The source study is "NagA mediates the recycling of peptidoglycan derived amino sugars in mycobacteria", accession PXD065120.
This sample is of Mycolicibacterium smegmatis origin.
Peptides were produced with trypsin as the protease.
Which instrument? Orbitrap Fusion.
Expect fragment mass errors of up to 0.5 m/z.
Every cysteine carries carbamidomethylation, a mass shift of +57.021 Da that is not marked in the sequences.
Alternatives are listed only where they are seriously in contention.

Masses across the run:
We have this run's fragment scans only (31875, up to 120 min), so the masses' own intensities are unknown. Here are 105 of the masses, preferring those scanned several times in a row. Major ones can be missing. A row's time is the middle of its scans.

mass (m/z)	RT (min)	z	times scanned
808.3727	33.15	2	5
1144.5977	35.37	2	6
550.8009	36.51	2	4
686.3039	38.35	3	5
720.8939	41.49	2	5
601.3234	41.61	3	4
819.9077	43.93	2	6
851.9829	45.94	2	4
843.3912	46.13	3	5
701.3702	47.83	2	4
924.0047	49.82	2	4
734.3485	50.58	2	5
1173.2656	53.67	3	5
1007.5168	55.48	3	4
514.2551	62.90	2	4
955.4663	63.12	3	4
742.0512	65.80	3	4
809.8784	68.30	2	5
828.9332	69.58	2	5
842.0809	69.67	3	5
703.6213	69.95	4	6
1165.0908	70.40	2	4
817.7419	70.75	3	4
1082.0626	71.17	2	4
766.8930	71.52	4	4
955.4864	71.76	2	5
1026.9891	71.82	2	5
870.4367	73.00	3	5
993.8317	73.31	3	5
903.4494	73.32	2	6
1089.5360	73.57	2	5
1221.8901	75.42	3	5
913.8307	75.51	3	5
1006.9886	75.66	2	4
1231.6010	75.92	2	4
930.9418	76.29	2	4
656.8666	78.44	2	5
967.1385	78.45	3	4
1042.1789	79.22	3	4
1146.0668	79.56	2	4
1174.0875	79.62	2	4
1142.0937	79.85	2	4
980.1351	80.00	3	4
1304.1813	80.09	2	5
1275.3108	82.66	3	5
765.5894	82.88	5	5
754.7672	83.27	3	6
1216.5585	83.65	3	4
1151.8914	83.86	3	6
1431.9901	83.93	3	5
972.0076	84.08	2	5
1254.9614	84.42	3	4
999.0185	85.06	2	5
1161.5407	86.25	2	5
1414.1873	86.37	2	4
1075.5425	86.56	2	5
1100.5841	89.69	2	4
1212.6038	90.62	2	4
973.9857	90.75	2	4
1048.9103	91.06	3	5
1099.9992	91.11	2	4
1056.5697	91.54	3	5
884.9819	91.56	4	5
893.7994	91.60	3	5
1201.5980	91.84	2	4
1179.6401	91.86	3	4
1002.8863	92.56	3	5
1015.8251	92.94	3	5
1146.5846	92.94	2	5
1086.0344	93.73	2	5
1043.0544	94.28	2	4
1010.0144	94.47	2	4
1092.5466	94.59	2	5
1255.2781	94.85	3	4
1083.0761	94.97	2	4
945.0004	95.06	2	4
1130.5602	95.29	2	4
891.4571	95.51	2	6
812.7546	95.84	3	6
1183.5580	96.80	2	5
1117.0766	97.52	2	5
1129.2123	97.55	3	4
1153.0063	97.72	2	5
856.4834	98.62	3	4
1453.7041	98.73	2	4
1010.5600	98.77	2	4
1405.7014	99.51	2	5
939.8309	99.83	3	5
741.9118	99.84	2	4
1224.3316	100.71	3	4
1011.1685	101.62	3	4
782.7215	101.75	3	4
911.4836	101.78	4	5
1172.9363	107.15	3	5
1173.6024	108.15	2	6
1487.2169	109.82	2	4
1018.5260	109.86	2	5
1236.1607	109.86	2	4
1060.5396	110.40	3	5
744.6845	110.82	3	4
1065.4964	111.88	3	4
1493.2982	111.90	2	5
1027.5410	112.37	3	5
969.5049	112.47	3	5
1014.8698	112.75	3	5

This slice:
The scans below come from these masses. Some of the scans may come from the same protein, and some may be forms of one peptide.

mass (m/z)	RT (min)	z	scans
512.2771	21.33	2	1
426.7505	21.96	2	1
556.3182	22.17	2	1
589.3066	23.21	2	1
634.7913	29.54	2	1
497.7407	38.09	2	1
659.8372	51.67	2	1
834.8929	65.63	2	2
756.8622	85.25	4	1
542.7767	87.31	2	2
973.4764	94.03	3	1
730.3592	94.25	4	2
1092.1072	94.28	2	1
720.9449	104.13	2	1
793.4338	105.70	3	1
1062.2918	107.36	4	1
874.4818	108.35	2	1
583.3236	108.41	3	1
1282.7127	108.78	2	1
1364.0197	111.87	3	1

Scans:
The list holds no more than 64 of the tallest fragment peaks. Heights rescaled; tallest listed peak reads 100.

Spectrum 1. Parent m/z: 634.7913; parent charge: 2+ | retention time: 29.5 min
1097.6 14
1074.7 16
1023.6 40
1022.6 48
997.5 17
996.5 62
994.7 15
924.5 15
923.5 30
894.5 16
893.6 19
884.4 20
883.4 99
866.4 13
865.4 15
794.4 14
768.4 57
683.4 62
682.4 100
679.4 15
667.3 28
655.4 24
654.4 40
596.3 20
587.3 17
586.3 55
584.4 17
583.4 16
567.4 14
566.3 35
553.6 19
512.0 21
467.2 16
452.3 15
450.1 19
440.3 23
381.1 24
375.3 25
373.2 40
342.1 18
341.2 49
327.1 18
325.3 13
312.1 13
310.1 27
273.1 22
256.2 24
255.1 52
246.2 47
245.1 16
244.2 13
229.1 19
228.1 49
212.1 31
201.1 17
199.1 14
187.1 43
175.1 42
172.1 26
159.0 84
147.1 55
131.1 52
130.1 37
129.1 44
Peaks accounted for: 175.1 is y1 +R | 467.2 is y3 +YE | 596.3 is y4 +E | 667.3 is y5 +A | 768.4 is y6 +T | 883.4 is y7 +D | 996.5 is y8 +I | 1097.6 is y9 +T | 172.1 is b2 +NG | 273.1 is b3 +T | 865.4 is y7-18 | 255.1 is b3-18 | 584.4 is b6-18 | 245.1 is a3 | 884.4 is y7 isotope | 997.5 is y8 isotope
Best candidate: NGTIDTAEYER
Assignment confidence: 99%
Alternatives: -
From: 5-methyltetrahydropteroyltriglutamate--homocysteine methyltransferase (metE, A0R6Q9)

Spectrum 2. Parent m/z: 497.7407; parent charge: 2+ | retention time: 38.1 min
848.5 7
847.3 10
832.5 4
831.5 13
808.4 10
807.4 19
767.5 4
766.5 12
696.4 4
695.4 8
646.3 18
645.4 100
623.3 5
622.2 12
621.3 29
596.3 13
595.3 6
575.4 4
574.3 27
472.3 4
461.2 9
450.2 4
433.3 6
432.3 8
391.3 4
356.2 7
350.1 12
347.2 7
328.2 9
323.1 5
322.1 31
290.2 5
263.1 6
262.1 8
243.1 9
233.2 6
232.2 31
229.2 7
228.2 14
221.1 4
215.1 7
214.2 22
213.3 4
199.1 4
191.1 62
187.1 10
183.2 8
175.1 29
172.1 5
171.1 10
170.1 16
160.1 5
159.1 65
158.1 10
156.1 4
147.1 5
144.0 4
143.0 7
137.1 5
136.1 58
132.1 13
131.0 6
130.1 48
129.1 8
Peaks accounted for: 175.1 is y1 +R | 290.2 is y2 +D | 574.3 is y5 +GNL | 645.4 is y6 +A | 831.5 is y7 +W | 350.1 is b2 +YW | 158.1 is y1-17 | 322.1 is a2 | 450.2 is a4 | 159.1 is immonium W | 646.3 is y6 isotope | 832.5 is y7 isotope
Best candidate: YWAGNLDR
Assignment confidence: 99%
Alternatives: -
From: 5-methyltetrahydropteroyltriglutamate--homocysteine methyltransferase (metE, A0R6Q9)

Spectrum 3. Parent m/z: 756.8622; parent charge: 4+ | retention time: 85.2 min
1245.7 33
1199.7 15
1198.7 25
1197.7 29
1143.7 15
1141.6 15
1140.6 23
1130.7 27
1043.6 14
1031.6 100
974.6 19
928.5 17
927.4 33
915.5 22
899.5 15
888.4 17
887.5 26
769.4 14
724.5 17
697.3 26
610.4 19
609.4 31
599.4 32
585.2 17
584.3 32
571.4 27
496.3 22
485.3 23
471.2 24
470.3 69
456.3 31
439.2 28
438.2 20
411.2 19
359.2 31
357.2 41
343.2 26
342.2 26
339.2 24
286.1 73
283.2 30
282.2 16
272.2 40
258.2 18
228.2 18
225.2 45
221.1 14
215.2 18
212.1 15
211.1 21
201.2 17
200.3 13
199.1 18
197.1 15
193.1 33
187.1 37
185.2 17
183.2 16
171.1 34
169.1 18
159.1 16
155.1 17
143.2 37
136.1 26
Peaks accounted for: 272.2 is y2 +PR | 359.2 is y3 +S | 496.3 is y4 +H | 609.4 is y5 +I | 724.5 is y6 +D | 887.5 is y7 +Y | 1043.6 is y9 +GV | 1140.6 is y10 +P | 1197.7 is y11 +G | 599.4 is y11^2 | 225.2 is b2 +SH | 485.3 is b4 +ME | 584.3 is b5 +V | 697.3 is b6 +L | 927.4 is b8 +DD | 342.2 is y3-17 | 197.1 is a2 | 136.1 is immonium Y | 888.4 is y7 isotope | 928.5 is b8 isotope | 1141.6 is y10 isotope | 1198.7 is y11 isotope
Best candidate: SHMEVLDDLNAAGFGNGVGPGVYDIHSPR
Assignment confidence: 99%
Alternatives: -
From: 5-methyltetrahydropteroyltriglutamate--homocysteine methyltransferase (metE, A0R6Q9)

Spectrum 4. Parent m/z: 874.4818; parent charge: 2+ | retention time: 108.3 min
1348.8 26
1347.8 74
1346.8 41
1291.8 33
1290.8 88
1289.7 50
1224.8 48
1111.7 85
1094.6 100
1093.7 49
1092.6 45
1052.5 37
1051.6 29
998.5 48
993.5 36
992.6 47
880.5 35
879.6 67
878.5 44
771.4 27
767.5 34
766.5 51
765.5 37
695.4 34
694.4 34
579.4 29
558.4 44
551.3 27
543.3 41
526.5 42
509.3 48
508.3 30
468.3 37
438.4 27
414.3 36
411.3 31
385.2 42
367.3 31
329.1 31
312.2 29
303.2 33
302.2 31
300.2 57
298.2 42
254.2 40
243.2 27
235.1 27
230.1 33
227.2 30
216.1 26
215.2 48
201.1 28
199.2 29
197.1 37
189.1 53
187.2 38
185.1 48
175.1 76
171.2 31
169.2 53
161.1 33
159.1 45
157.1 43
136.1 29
Peaks accounted for: 175.1 is y1 +R | 508.3 is y4 +SFV | 694.4 is y5 +W | 765.5 is y6 +A | 878.5 is y7 +L | 1092.6 is y9 +TI | 189.1 is b2 +GM | 302.2 is b3 +L | 157.1 is y1-18 | 771.4 is y14-18^2 | 385.2 is b4-18 | 161.1 is a2 | 159.1 is immonium W
Best candidate: GMLTGPVTILAWSFVR
Assignment confidence: 90%
Alternatives: -
From: 5-methyltetrahydropteroyltriglutamate--homocysteine methyltransferase (metE, A0R6Q9)

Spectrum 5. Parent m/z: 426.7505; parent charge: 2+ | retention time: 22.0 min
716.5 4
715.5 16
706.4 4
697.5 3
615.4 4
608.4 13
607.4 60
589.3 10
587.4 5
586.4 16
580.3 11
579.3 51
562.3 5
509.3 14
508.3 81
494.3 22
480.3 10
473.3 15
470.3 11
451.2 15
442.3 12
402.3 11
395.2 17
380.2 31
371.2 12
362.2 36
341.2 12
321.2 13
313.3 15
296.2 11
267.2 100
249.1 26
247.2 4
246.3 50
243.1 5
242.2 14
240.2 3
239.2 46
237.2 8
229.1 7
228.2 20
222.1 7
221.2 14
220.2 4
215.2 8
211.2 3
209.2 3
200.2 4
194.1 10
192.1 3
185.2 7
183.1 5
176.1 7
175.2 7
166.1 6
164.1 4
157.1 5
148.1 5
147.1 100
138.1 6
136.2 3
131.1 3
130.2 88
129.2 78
Peaks accounted for: 147.1 is y1 +K | 246.3 is y2 +V | 402.3 is y4 +GV | 473.3 is y5 +A | 237.2 is y5^2 | 586.4 is y6 +I | 715.5 is y7 +E | 267.2 is b2 +HE | 380.2 is b3 +I | 451.2 is b4 +A | 508.3 is b5 +G | 607.4 is b6 +V | 706.4 is b7 +V | 129.2 is y1-18 | 130.2 is y1-17 | 228.2 is y2-18 | 697.5 is y7-18 | 249.1 is b2-18 | 362.2 is b3-18 | 589.3 is b6-18 | 239.2 is a2 | 480.3 is a5 | 509.3 is b5 isotope | 587.4 is y6 isotope | 608.4 is b6 isotope | 716.5 is y7 isotope
Best candidate: HEIAGVVK
Assignment confidence: 99%
Alternatives: -
From: 5-methyltetrahydropteroyltriglutamate--homocysteine methyltransferase (metE, A0R6Q9)

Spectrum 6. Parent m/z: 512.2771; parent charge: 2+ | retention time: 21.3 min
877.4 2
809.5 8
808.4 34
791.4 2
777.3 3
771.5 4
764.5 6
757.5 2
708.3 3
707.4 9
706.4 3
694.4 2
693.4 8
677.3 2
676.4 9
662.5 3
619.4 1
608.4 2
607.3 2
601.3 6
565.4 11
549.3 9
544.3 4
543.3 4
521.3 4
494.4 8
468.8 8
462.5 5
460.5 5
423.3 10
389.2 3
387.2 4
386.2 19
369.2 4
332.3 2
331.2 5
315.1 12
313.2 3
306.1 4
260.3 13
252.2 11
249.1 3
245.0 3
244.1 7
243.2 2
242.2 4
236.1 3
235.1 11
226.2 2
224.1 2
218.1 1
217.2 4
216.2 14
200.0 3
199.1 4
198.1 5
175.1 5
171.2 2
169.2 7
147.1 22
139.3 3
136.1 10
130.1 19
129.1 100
Peaks accounted for: 147.1 is y1 +K | 260.3 is y2 +L | 423.3 is y3 +Y | 494.4 is y4 +A | 565.4 is y5 +A | 693.4 is y6 +Q | 808.4 is y7 +D | 468.8 is y8^2 +K | 216.2 is b2 +SK | 331.2 is b3 +D | 601.3 is b6 +QAA | 764.5 is b7 +Y | 877.4 is b8 +L | 129.1 is y1-18 | 242.2 is y2-18 | 676.4 is y6-17 | 198.1 is b2-18 | 313.2 is b3-18 | 136.1 is immonium Y | 677.3 is y6-17 isotope | 694.4 is y6 isotope | 809.5 is y7 isotope
Best candidate: SKDQAAYLK
Assignment confidence: 99%
Alternatives: -
From: 5-methyltetrahydropteroyltriglutamate--homocysteine methyltransferase (metE, A0R6Q9)

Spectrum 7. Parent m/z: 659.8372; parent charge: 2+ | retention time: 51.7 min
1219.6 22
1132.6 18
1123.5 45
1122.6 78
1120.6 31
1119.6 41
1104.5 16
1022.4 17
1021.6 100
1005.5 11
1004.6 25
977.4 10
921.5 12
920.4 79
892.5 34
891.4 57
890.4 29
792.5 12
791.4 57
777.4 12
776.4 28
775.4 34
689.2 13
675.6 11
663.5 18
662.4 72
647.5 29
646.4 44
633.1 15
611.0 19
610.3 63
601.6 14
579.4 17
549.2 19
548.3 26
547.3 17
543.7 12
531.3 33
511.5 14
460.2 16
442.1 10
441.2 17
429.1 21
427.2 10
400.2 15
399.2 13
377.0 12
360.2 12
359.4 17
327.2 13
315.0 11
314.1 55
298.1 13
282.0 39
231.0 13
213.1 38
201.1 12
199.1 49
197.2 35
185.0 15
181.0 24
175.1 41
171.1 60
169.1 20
Peaks accounted for: 175.1 is y1 +R | 359.4 is y3 +AL | 460.2 is y4 +T | 531.3 is y5 +A | 662.4 is y6 +M | 791.4 is y7 +E | 920.4 is y8 +E | 1021.6 is y9 +T | 511.5 is y9^2 | 1122.6 is y10 +T | 1219.6 is y11 +P | 610.3 is y11^2 | 197.2 is b2 +VP | 298.1 is b3 +T | 399.2 is b4 +T | 1104.5 is y10-18 | 169.1 is a2 | 663.5 is y6 isotope | 792.5 is y7 isotope | 921.5 is y8 isotope | 1022.4 is y9 isotope | 1123.5 is y10 isotope
Best candidate: VPTTEEMATALR
Assignment confidence: 99%
Alternatives: -
From: 5-methyltetrahydropteroyltriglutamate--homocysteine methyltransferase (metE, A0R6Q9)

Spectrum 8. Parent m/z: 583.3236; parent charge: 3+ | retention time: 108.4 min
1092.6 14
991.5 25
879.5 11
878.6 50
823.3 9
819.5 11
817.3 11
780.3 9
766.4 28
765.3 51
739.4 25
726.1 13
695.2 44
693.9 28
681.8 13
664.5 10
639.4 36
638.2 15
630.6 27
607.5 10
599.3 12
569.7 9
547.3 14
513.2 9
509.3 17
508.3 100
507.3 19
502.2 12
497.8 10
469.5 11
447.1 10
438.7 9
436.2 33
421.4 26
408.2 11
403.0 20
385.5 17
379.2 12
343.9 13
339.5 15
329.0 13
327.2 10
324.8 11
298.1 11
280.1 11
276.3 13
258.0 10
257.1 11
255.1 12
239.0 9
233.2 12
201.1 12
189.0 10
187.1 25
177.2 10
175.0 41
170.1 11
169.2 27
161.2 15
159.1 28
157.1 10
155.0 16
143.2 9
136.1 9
Same neutral mass as scan 4, at another charge and at about the same time. Recurring here: scan 4's b2, y1, y4, y6, y7 and y9.
Peaks accounted for: 175.0 is y1 +R | 508.3 is y4 +SFV | 765.3 is y6 +AW | 878.6 is y7 +L | 991.5 is y8 +I | 1092.6 is y9 +T | 780.3 is y14^2 | 189.0 is b2 +GM | 379.2 is b8^2 | 436.2 is b9^2 +I | 257.1 is y2-17 | 739.4 is b8-18 | 664.5 is b13^2 or y12-18^2 | 159.1 is immonium W | 509.3 is y4 isotope | 766.4 is y6 isotope | 879.5 is y7 isotope
Best candidate: GMLTGPVTILAWSFVR
Assignment confidence: 99%
Alternatives: -
From: 5-methyltetrahydropteroyltriglutamate--homocysteine methyltransferase (metE, A0R6Q9)

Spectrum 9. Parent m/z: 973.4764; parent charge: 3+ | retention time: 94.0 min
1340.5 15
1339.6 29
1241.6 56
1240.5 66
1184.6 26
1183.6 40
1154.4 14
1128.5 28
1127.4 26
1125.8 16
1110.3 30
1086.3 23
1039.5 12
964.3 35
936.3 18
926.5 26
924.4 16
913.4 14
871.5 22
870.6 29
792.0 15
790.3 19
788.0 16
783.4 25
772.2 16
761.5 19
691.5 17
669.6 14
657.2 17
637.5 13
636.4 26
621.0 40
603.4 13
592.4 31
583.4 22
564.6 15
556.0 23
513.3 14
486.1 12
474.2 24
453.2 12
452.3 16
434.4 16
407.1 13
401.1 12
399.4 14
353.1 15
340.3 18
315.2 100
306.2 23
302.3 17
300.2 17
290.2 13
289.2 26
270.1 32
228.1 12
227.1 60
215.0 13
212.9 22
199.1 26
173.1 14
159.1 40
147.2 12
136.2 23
Peaks accounted for: 147.2 is y1 +K | 315.2 is y3 +PA | 452.3 is y4 +H | 636.4 is y6 +AL | 783.4 is y7 +F | 870.6 is y8 +S | 1183.6 is y11 +PDT | 592.4 is y11^2 | 1128.5 is y20^2 | 964.3 is b7 | 1127.4 is b8 +Y | 1339.6 is b10 +IV | 1110.3 is b8-17 | 306.2 is a2 | 621.0 is y12^2 or b9^2 | 790.3 is y15^2 or y21^3 | 1240.5 is b9 or y12 | 136.2 is immonium Y | 159.1 is immonium W | 637.5 is y6 isotope | 1184.6 is y11 isotope | 1340.5 is b10 isotope
Best candidate: WFDTNYHYIVPELGPDTSFALHPAK
Assignment confidence: 99%
Alternatives: -
From: 5-methyltetrahydropteroyltriglutamate--homocysteine methyltransferase (metE, A0R6Q9)

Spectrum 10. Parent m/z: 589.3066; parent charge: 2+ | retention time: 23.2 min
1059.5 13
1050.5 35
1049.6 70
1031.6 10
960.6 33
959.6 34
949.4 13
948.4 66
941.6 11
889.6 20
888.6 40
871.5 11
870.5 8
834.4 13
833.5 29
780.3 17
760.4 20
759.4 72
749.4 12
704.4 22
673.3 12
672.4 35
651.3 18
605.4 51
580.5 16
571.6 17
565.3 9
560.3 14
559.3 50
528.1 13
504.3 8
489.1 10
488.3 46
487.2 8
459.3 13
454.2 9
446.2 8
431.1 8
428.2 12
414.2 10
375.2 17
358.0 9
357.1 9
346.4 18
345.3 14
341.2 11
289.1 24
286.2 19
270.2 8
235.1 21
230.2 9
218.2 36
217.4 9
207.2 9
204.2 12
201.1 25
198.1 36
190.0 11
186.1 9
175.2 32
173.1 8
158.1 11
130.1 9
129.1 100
Peaks accounted for: 175.2 is y1 +R | 375.2 is y3 +SL | 504.3 is y4 +E | 605.4 is y5 +T | 704.4 is y6 +V | 833.5 is y7 +E | 948.4 is y8 +D | 1049.6 is y9 +T | 230.2 is b2 +KT | 345.3 is b3 +D | 158.1 is y1-17 | 270.2 is y2-18 | 487.2 is y4-17 | 1031.6 is y9-18 | 446.2 is a4 | 580.5 is parent-18^2 | 834.4 is y7 isotope | 949.4 is y8 isotope | 1050.5 is y9 isotope
Best candidate: KTDEVTESLR
Assignment confidence: 99%
Alternatives: -
From: 5-methyltetrahydropteroyltriglutamate--homocysteine methyltransferase (metE, A0R6Q9)

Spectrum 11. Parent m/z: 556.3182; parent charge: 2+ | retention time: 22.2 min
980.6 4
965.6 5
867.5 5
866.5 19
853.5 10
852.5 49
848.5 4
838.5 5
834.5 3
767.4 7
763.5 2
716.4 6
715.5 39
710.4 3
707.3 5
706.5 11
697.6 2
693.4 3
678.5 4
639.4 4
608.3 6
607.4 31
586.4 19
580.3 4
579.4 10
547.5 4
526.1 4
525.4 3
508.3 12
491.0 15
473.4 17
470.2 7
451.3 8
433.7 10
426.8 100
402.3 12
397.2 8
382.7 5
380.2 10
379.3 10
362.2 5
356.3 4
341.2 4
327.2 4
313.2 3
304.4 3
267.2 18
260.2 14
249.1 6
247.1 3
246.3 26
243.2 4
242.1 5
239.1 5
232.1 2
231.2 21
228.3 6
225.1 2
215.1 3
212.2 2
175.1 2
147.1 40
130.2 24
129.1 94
Relative to scan 5, the neutral mass is about 259.14 Da heavier. Shared peaks include scan 5's y1, y2, y4, y5, y6 and y7. Moved by the same mass: that scan's b2 to 526.1 (b4 here), b3 to 639.4 (b5 here), b4 to 710.4 (b6 here), b5 to 767.4 (b7 here), b6 to 866.5 (b8 here).
Peaks accounted for: 147.1 is y1 +K | 246.3 is y2 +V | 402.3 is y4 +GV | 473.4 is y5 +A | 586.4 is y6 +I | 715.5 is y7 +E | 852.5 is y8 +H | 426.8 is y8^2 | 980.6 is y9 +K | 491.0 is y9^2 | 260.2 is b2 +MK | 397.2 is b3 +H | 526.1 is b4 +E | 639.4 is b5 +I | 710.4 is b6 +A | 767.4 is b7 +G | 866.5 is b8 +V | 433.7 is b8^2 | 965.6 is b9 +V | 129.1 is y1-18 | 327.2 is y3-18 | 697.6 is y7-18 | 834.5 is y8-18 | 242.1 is b2-18 | 379.3 is b3-18 | 508.3 is b4-18 | 693.4 is b6-17 | 848.5 is b8-18 | 838.5 is a8 | 716.4 is y7 isotope | 853.5 is y8 isotope | 867.5 is b8 isotope
Best candidate: MKHEIAGVVK
Assignment confidence: 99%
Alternatives: -
From: 5-methyltetrahydropteroyltriglutamate--homocysteine methyltransferase (metE, A0R6Q9)

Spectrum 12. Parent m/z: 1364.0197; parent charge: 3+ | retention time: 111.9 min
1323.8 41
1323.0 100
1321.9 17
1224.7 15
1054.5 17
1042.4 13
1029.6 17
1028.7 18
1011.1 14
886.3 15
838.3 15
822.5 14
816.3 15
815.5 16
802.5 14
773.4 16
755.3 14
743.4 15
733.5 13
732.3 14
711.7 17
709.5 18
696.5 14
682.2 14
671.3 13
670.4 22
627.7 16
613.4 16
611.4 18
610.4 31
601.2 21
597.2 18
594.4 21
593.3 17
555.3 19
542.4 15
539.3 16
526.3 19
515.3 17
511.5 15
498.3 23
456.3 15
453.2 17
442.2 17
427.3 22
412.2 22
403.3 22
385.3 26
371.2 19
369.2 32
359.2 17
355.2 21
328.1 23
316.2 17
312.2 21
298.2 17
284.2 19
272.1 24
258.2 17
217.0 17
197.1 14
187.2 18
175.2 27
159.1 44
Peaks accounted for: 175.2 is y1 +R | 272.1 is y2 +P | 369.2 is y3 +P | 610.4 is y6 +GAL | 709.5 is y7 +V | 355.2 is y7^2 | 822.5 is y8 +L | 1224.7 is y22^2 | 1323.0 is y24^2 +PV | 217.0 is b2 +DT | 732.3 is b6 | 601.2 is b5-18 | 815.5 is b7-18 | 159.1 is immonium W
Best candidate: DTWESLTAAGLDSVPVNTFSYYDHVLDTAVLVGALPPR
Assignment confidence: 90%
Alternatives: -
From: 5-methyltetrahydropteroyltriglutamate--homocysteine methyltransferase (metE, A0R6Q9)

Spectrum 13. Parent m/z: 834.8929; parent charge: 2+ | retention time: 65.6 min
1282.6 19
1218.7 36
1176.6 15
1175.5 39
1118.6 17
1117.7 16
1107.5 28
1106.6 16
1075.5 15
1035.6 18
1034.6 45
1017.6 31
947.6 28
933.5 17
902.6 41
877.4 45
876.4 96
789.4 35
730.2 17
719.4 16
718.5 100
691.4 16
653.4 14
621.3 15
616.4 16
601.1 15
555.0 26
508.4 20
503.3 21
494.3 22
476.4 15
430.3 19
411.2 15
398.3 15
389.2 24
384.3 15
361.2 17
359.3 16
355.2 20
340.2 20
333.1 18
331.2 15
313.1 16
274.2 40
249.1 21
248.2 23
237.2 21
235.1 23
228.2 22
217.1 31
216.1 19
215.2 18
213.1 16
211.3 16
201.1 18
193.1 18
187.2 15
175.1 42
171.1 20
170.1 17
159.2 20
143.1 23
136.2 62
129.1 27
Peaks accounted for: 248.2 is y2 +TK | 508.4 is y4 +EM | 621.3 is y5 +L | 718.5 is y6 +P | 789.4 is y7 +A | 902.6 is y8 +I | 1017.6 is y9 +D | 1118.6 is y10 +T | 1175.5 is y11 +G | 216.1 is b3 +GGT | 494.3 is b5 +YD | 129.1 is y1-18 | 933.5 is b10-18 | 361.2 is b4-18 or y3-18 | 136.2 is immonium Y | 719.4 is y6 isotope | 1176.6 is y11 isotope
Best candidate: GGTYDGTDIAPLEMTK
Assignment confidence: 95%
Alternatives: -
From: 5-methyltetrahydropteroyltriglutamate--homocysteine methyltransferase (metE, A0R6Q9)

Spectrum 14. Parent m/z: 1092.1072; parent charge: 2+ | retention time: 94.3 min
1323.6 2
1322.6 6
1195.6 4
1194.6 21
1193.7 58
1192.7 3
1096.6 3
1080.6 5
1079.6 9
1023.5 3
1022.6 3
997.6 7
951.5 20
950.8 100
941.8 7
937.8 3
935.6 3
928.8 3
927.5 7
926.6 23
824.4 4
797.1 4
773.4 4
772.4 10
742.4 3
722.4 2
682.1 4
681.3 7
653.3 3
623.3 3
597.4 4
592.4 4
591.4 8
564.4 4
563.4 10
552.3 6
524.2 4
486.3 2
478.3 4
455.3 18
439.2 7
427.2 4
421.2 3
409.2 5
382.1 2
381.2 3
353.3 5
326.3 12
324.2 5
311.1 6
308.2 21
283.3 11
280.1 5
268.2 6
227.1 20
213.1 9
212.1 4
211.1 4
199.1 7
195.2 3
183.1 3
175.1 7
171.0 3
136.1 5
Peaks accounted for: 175.1 is y1 +R | 772.4 is y7 | 935.6 is y8 +Y | 1022.6 is y9 +S | 1079.6 is y10 +G | 1192.7 is y11 +I | 797.1 is y15^2 | 950.8 is y18^2 +PPL | 171.0 is b2 +LG | 381.2 is b4 +LP | 478.3 is b5 +P | 591.4 is b6 +L | 353.3 is a4 | 563.4 is a6 | 136.1 is immonium Y | 592.4 is b6 isotope | 773.4 is y7 isotope | 1080.6 is y10 isotope
Best candidate: LGLPPLPTTTIGSYPQTSAIR
Assignment confidence: 99%
Alternatives: -
From: 5-methyltetrahydropteroyltriglutamate--homocysteine methyltransferase (metE, A0R6Q9)

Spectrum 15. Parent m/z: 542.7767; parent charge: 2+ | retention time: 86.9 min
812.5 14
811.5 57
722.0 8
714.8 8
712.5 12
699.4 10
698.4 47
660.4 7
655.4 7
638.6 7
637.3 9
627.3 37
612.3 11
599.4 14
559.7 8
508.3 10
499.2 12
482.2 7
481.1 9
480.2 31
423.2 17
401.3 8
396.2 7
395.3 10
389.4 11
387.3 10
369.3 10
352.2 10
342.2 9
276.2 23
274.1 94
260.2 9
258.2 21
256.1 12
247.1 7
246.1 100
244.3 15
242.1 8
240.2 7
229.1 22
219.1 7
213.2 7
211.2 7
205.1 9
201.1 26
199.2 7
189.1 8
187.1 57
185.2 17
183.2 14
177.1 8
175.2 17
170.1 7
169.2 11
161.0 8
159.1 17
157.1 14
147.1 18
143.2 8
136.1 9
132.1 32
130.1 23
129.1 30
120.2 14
Peaks accounted for: 147.1 is y1 +K | 276.2 is y2 +E | 423.2 is y3 +F | 480.2 is y4 +G | 627.3 is y5 +F | 698.4 is y6 +A | 811.5 is y7 +L | 499.2 is y8^2 +W | 274.1 is b2 +SW | 387.3 is b3 +L | 129.1 is y1-18 | 258.2 is y2-18 | 256.1 is b2-18 | 369.3 is b3-18 | 246.1 is a2 | 120.2 is immonium F | 159.1 is immonium W | 481.1 is y4 isotope | 699.4 is y6 isotope | 812.5 is y7 isotope
Best candidate: SWLAFGFEK
Assignment confidence: 99%
Alternatives: -
From: 5-methyltetrahydropteroyltriglutamate--homocysteine methyltransferase (metE, A0R6Q9)

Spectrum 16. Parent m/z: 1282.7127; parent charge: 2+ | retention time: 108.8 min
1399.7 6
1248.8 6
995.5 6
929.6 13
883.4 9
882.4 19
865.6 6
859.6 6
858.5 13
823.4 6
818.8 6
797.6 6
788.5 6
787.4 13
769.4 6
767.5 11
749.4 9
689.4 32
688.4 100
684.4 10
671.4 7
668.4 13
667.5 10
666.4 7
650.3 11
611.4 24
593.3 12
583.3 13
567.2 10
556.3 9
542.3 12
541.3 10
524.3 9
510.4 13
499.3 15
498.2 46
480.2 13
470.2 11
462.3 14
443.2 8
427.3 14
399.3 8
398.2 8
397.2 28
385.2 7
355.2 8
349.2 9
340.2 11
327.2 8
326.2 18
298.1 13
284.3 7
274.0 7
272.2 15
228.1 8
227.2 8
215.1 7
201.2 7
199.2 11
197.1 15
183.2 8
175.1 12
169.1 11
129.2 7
Peaks accounted for: 349.2 is y3 +TTK | 462.3 is y4 +L | 688.4 is y6 +PE | 787.4 is y7 +V | 858.5 is y8 +A | 929.6 is y9 +A | 1399.7 is y15 | 199.2 is b2 +TP | 298.1 is b3 +V | 427.3 is b4 +E | 498.2 is b5 +A | 611.4 is b6 +I | 668.4 is b7 +G | 767.5 is b8 +V | 882.4 is b9 +D | 995.5 is b10 +L | 129.2 is y1-18 | 671.4 is y6-17 | 769.4 is y7-18 | 480.2 is b5-18 | 593.3 is b6-18 | 650.3 is b7-18 | 749.4 is b8-18 | 399.3 is a4 | 470.2 is a5 | 583.3 is a6 | 499.3 is b5 isotope | 689.4 is y6 isotope | 788.5 is y7 isotope | 859.6 is y8 isotope | 883.4 is b9 isotope
Best candidate: TPVEAIGVDLVAGTAAAVAAVPELTTK
Assignment confidence: 99%
Alternatives: -
From: 5-methyltetrahydropteroyltriglutamate--homocysteine methyltransferase (metE, A0R6Q9)

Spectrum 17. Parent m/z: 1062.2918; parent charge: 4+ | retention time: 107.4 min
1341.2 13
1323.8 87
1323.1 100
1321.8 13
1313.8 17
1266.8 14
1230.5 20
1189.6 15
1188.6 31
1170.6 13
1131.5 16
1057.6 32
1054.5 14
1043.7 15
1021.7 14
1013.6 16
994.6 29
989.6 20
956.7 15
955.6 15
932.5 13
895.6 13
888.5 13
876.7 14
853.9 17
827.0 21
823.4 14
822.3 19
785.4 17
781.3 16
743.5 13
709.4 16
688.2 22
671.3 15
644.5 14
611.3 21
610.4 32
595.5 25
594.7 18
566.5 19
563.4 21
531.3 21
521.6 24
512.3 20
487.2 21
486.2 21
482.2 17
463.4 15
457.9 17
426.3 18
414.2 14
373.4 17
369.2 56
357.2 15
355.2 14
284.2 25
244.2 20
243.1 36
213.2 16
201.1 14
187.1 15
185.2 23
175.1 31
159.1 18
Against scan 12, this peptide measures about 156.10 Da heavier. Shared peaks include that scan's y1, y3, y6, y7 and y24^2. Moved by the same mass: that scan's b6 to 888.5 (b7 here).
Peaks accounted for: 175.1 is y1 +R | 369.2 is y3 +PP | 185.2 is y3^2 | 482.2 is y4 +L | 610.4 is y6 +GA | 709.4 is y7 +V | 1321.8 is y13 | 1043.7 is y19^2 | 1323.1 is y24^2 | 187.1 is b3^2 +RDT | 688.2 is b5 +WE | 888.5 is b7 +SL | 989.6 is b8 +T | 1131.5 is b10 +AA | 566.5 is b10^2 | 1188.6 is b11 +G | 594.7 is b11^2 | 1313.8 is y24-18^2 | 1170.6 is b11-18 | 355.2 is b3-18 or y7^2 | 159.1 is immonium W | 1189.6 is b11 isotope
Best candidate: RDTWESLTAAGLDSVPVNTFSYYDHVLDTAVLVGALPPR
Assignment confidence: 90%
Alternatives: -
From: 5-methyltetrahydropteroyltriglutamate--homocysteine methyltransferase (metE, A0R6Q9)

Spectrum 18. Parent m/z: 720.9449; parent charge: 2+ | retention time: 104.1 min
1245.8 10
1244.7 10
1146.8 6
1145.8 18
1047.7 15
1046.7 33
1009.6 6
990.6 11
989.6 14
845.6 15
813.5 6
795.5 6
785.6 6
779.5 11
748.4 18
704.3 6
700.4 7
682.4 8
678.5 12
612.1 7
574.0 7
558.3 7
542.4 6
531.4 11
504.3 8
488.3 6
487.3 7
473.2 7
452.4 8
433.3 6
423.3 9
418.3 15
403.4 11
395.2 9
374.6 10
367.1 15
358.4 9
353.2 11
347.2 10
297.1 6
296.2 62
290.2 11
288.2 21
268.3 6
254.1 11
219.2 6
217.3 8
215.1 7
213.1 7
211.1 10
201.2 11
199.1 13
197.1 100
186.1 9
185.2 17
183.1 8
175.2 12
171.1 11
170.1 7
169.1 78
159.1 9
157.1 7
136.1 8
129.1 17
Peaks accounted for: 347.2 is y3 +LSK | 418.3 is y4 +A | 531.4 is y5 +L | 678.5 is y6 +F | 779.5 is y7 +T | 989.6 is y9 +PI | 1046.7 is y10 +G | 1145.8 is y11 +V | 1244.7 is y12 +V | 197.1 is b2 +PV | 296.2 is b3 +V | 395.2 is b4 +V | 452.4 is b5 +G | 129.1 is y1-18 | 217.3 is y2-17 | 169.1 is a2 | 268.3 is a3 | 990.6 is y9 isotope | 1047.7 is y10 isotope | 1146.8 is y11 isotope | 1245.8 is y12 isotope
Best candidate: PVVVGPITFLALSK
Assignment confidence: 99%
Alternatives: -
From: 5-methyltetrahydropteroyltriglutamate--homocysteine methyltransferase (metE, A0R6Q9)

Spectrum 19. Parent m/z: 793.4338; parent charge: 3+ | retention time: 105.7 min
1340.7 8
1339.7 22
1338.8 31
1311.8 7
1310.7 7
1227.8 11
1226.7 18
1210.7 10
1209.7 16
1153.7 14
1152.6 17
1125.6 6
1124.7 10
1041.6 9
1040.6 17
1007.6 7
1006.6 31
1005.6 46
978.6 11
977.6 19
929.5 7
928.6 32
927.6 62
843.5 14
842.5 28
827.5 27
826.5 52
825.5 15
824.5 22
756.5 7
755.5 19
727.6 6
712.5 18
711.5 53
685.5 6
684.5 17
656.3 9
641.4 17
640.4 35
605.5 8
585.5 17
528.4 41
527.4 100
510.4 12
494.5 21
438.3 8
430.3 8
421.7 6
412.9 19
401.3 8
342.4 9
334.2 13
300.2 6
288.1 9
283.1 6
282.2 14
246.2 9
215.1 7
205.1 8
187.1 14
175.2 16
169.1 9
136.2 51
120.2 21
Peaks accounted for: 175.2 is y1 +R | 246.2 is y2 +A | 430.3 is y4 +AL | 527.4 is y5 +P | 640.4 is y6 +L | 711.5 is y7 +A | 826.5 is y8 +D | 927.6 is y9 +T | 1040.6 is y10 +L | 1226.7 is y12 +GE | 438.3 is b4 | 684.5 is b6 +FV | 755.5 is b7 +A | 842.5 is b8 +S | 421.7 is b8^2 | 1005.6 is b9 +Y | 1152.6 is b10 +F | 1209.7 is b11 +G | 605.5 is b11^2 | 1338.8 is b12 +E | 510.4 is y5-17 | 824.5 is b8-18 | 727.6 is a7 | 977.6 is a9 | 1124.7 is a10 | 1310.7 is a12 | 585.5 is b5 or y11^2 | 120.2 is immonium F | 136.2 is immonium Y | 528.4 is y5 isotope | 641.4 is y6 isotope | 685.5 is b6 isotope | 712.5 is y7 isotope | 756.5 is b7 isotope | 827.5 is y8 isotope | 843.5 is b8 isotope | 928.6 is y9 isotope | 1006.6 is b9 isotope | 1041.6 is y10 isotope | 1153.7 is b10 isotope | 1210.7 is b11 isotope | 1227.8 is y12 isotope | 1339.7 is b12 isotope
Best candidate: RPALFVASYFGELTDALPALAR
Assignment confidence: 99%
Alternatives: -
From: 5-methyltetrahydropteroyltriglutamate--homocysteine methyltransferase (metE, A0R6Q9)

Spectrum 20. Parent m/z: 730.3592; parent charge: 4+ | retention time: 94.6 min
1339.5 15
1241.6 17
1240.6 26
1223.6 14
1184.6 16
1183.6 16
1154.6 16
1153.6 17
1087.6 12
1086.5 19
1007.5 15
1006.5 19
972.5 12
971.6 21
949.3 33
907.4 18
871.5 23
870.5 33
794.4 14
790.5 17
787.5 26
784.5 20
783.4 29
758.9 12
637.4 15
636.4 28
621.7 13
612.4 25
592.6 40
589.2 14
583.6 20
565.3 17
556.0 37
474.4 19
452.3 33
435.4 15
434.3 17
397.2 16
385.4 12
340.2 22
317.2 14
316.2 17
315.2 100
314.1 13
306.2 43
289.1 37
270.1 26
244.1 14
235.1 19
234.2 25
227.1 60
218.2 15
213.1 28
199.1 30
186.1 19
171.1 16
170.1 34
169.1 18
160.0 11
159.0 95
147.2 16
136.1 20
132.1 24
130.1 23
The same neutral mass as scan 9, in a different charge state. The peaks in common include that scan's y1, y3, y4, y6, y7, y8, y11 and y11^2.
Peaks accounted for: 147.2 is y1 +K | 218.2 is y2 +A | 315.2 is y3 +P | 452.3 is y4 +H | 565.3 is y5 +L | 636.4 is y6 +A | 783.4 is y7 +F | 870.5 is y8 +S | 971.6 is y9 +T | 1086.5 is y10 +D | 1183.6 is y11 +P | 592.6 is y11^2 | 1339.5 is b10 | 130.1 is y1-17 | 434.3 is y4-18 | 306.2 is a2 | 790.5 is y15^2 or y21^3 | 1223.6 is b9-17 or y12-17 | 1240.6 is y12 or b9 | 136.1 is immonium Y | 159.0 is immonium W | 637.4 is y6 isotope | 871.5 is y8 isotope | 972.5 is y9 isotope | 1087.6 is y10 isotope
Best candidate: WFDTNYHYIVPELGPDTSFALHPAK
Assignment confidence: 99%
Alternatives: -
From: 5-methyltetrahydropteroyltriglutamate--homocysteine methyltransferase (metE, A0R6Q9)

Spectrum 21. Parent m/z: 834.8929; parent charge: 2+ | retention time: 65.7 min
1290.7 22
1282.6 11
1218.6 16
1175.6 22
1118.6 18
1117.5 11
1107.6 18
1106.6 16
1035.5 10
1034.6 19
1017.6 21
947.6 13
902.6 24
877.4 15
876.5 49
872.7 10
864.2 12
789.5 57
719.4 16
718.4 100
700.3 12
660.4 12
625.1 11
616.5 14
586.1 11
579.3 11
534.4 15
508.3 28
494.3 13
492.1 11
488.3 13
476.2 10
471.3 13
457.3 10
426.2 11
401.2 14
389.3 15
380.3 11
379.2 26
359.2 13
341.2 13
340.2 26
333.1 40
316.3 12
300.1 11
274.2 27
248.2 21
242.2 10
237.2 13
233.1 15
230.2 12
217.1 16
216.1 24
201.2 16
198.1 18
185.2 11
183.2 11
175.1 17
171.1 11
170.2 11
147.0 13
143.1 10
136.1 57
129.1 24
Same precursor as scan 13 and at about the same time. Shared peaks include scan 13's y2, y4, y6, y7, y8, y9, y10 and y11.
Peaks accounted for: 248.2 is y2 +TK | 508.3 is y4 +EM | 718.4 is y6 +PL | 789.5 is y7 +A | 902.6 is y8 +I | 1017.6 is y9 +D | 1118.6 is y10 +T | 1175.6 is y11 +G | 1290.7 is y12 +D | 216.1 is b3 +GGT | 494.3 is b5 +YD | 129.1 is y1-18 | 230.2 is y2-18 | 198.1 is b3-18 | 476.2 is b5-18 | 379.2 is b4 or y3 | 136.1 is immonium Y | 719.4 is y6 isotope
Best candidate: GGTYDGTDIAPLEMTK
Assignment confidence: 99%
Alternatives: -
From: 5-methyltetrahydropteroyltriglutamate--homocysteine methyltransferase (metE, A0R6Q9)

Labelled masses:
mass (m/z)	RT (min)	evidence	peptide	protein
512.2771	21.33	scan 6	SKDQAAYLK	metE
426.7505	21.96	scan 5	HEIAGVVK	metE
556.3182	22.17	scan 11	MKHEIAGVVK	metE
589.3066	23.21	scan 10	KTDEVTESLR	metE
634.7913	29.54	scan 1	NGTIDTAEYER	metE
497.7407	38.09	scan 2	YWAGNLDR	metE
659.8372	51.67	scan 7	VPTTEEMATALR	metE
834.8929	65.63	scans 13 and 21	GGTYDGTDIAPLEMTK	metE
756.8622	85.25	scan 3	SHMEVLDDLNAAGFGNGVGPGVYDIHSPR	metE
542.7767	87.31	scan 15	SWLAFGFEK	metE
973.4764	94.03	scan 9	WFDTNYHYIVPELGPDTSFALHPAK	metE
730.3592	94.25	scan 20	WFDTNYHYIVPELGPDTSFALHPAK	metE
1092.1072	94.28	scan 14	LGLPPLPTTTIGSYPQTSAIR	metE
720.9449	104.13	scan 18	PVVVGPITFLALSK	metE
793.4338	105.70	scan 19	RPALFVASYFGELTDALPALAR	metE
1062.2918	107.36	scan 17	RDTWESLTAAGLDSVPVNTFSYYDHVLDTAVLVGALPPR	metE
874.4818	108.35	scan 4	GMLTGPVTILAWSFVR	metE
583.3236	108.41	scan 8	GMLTGPVTILAWSFVR	metE
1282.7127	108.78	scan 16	TPVEAIGVDLVAGTAAAVAAVPELTTK	metE
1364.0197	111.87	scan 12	DTWESLTAAGLDSVPVNTFSYYDHVLDTAVLVGALPPR	metE

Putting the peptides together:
- Scans 1, 2, 3, 4, 5, 6, 7, 8, 9, 10, 11, 12, 13, 14, 15, 16, 17, 18, 19, 20 and 21: 18 peptides of 5-methyltetrahydropteroyltriglutamate--homocysteine methyltransferase (metE, A0R6Q9). These scans cover residues 40-47, 59-97, 114-154, 171-184, 250-298, 359-367, 438-458, 466-476, 478-487, 567-582, 628-636, 686-726 and 749-758 of its 771 residues.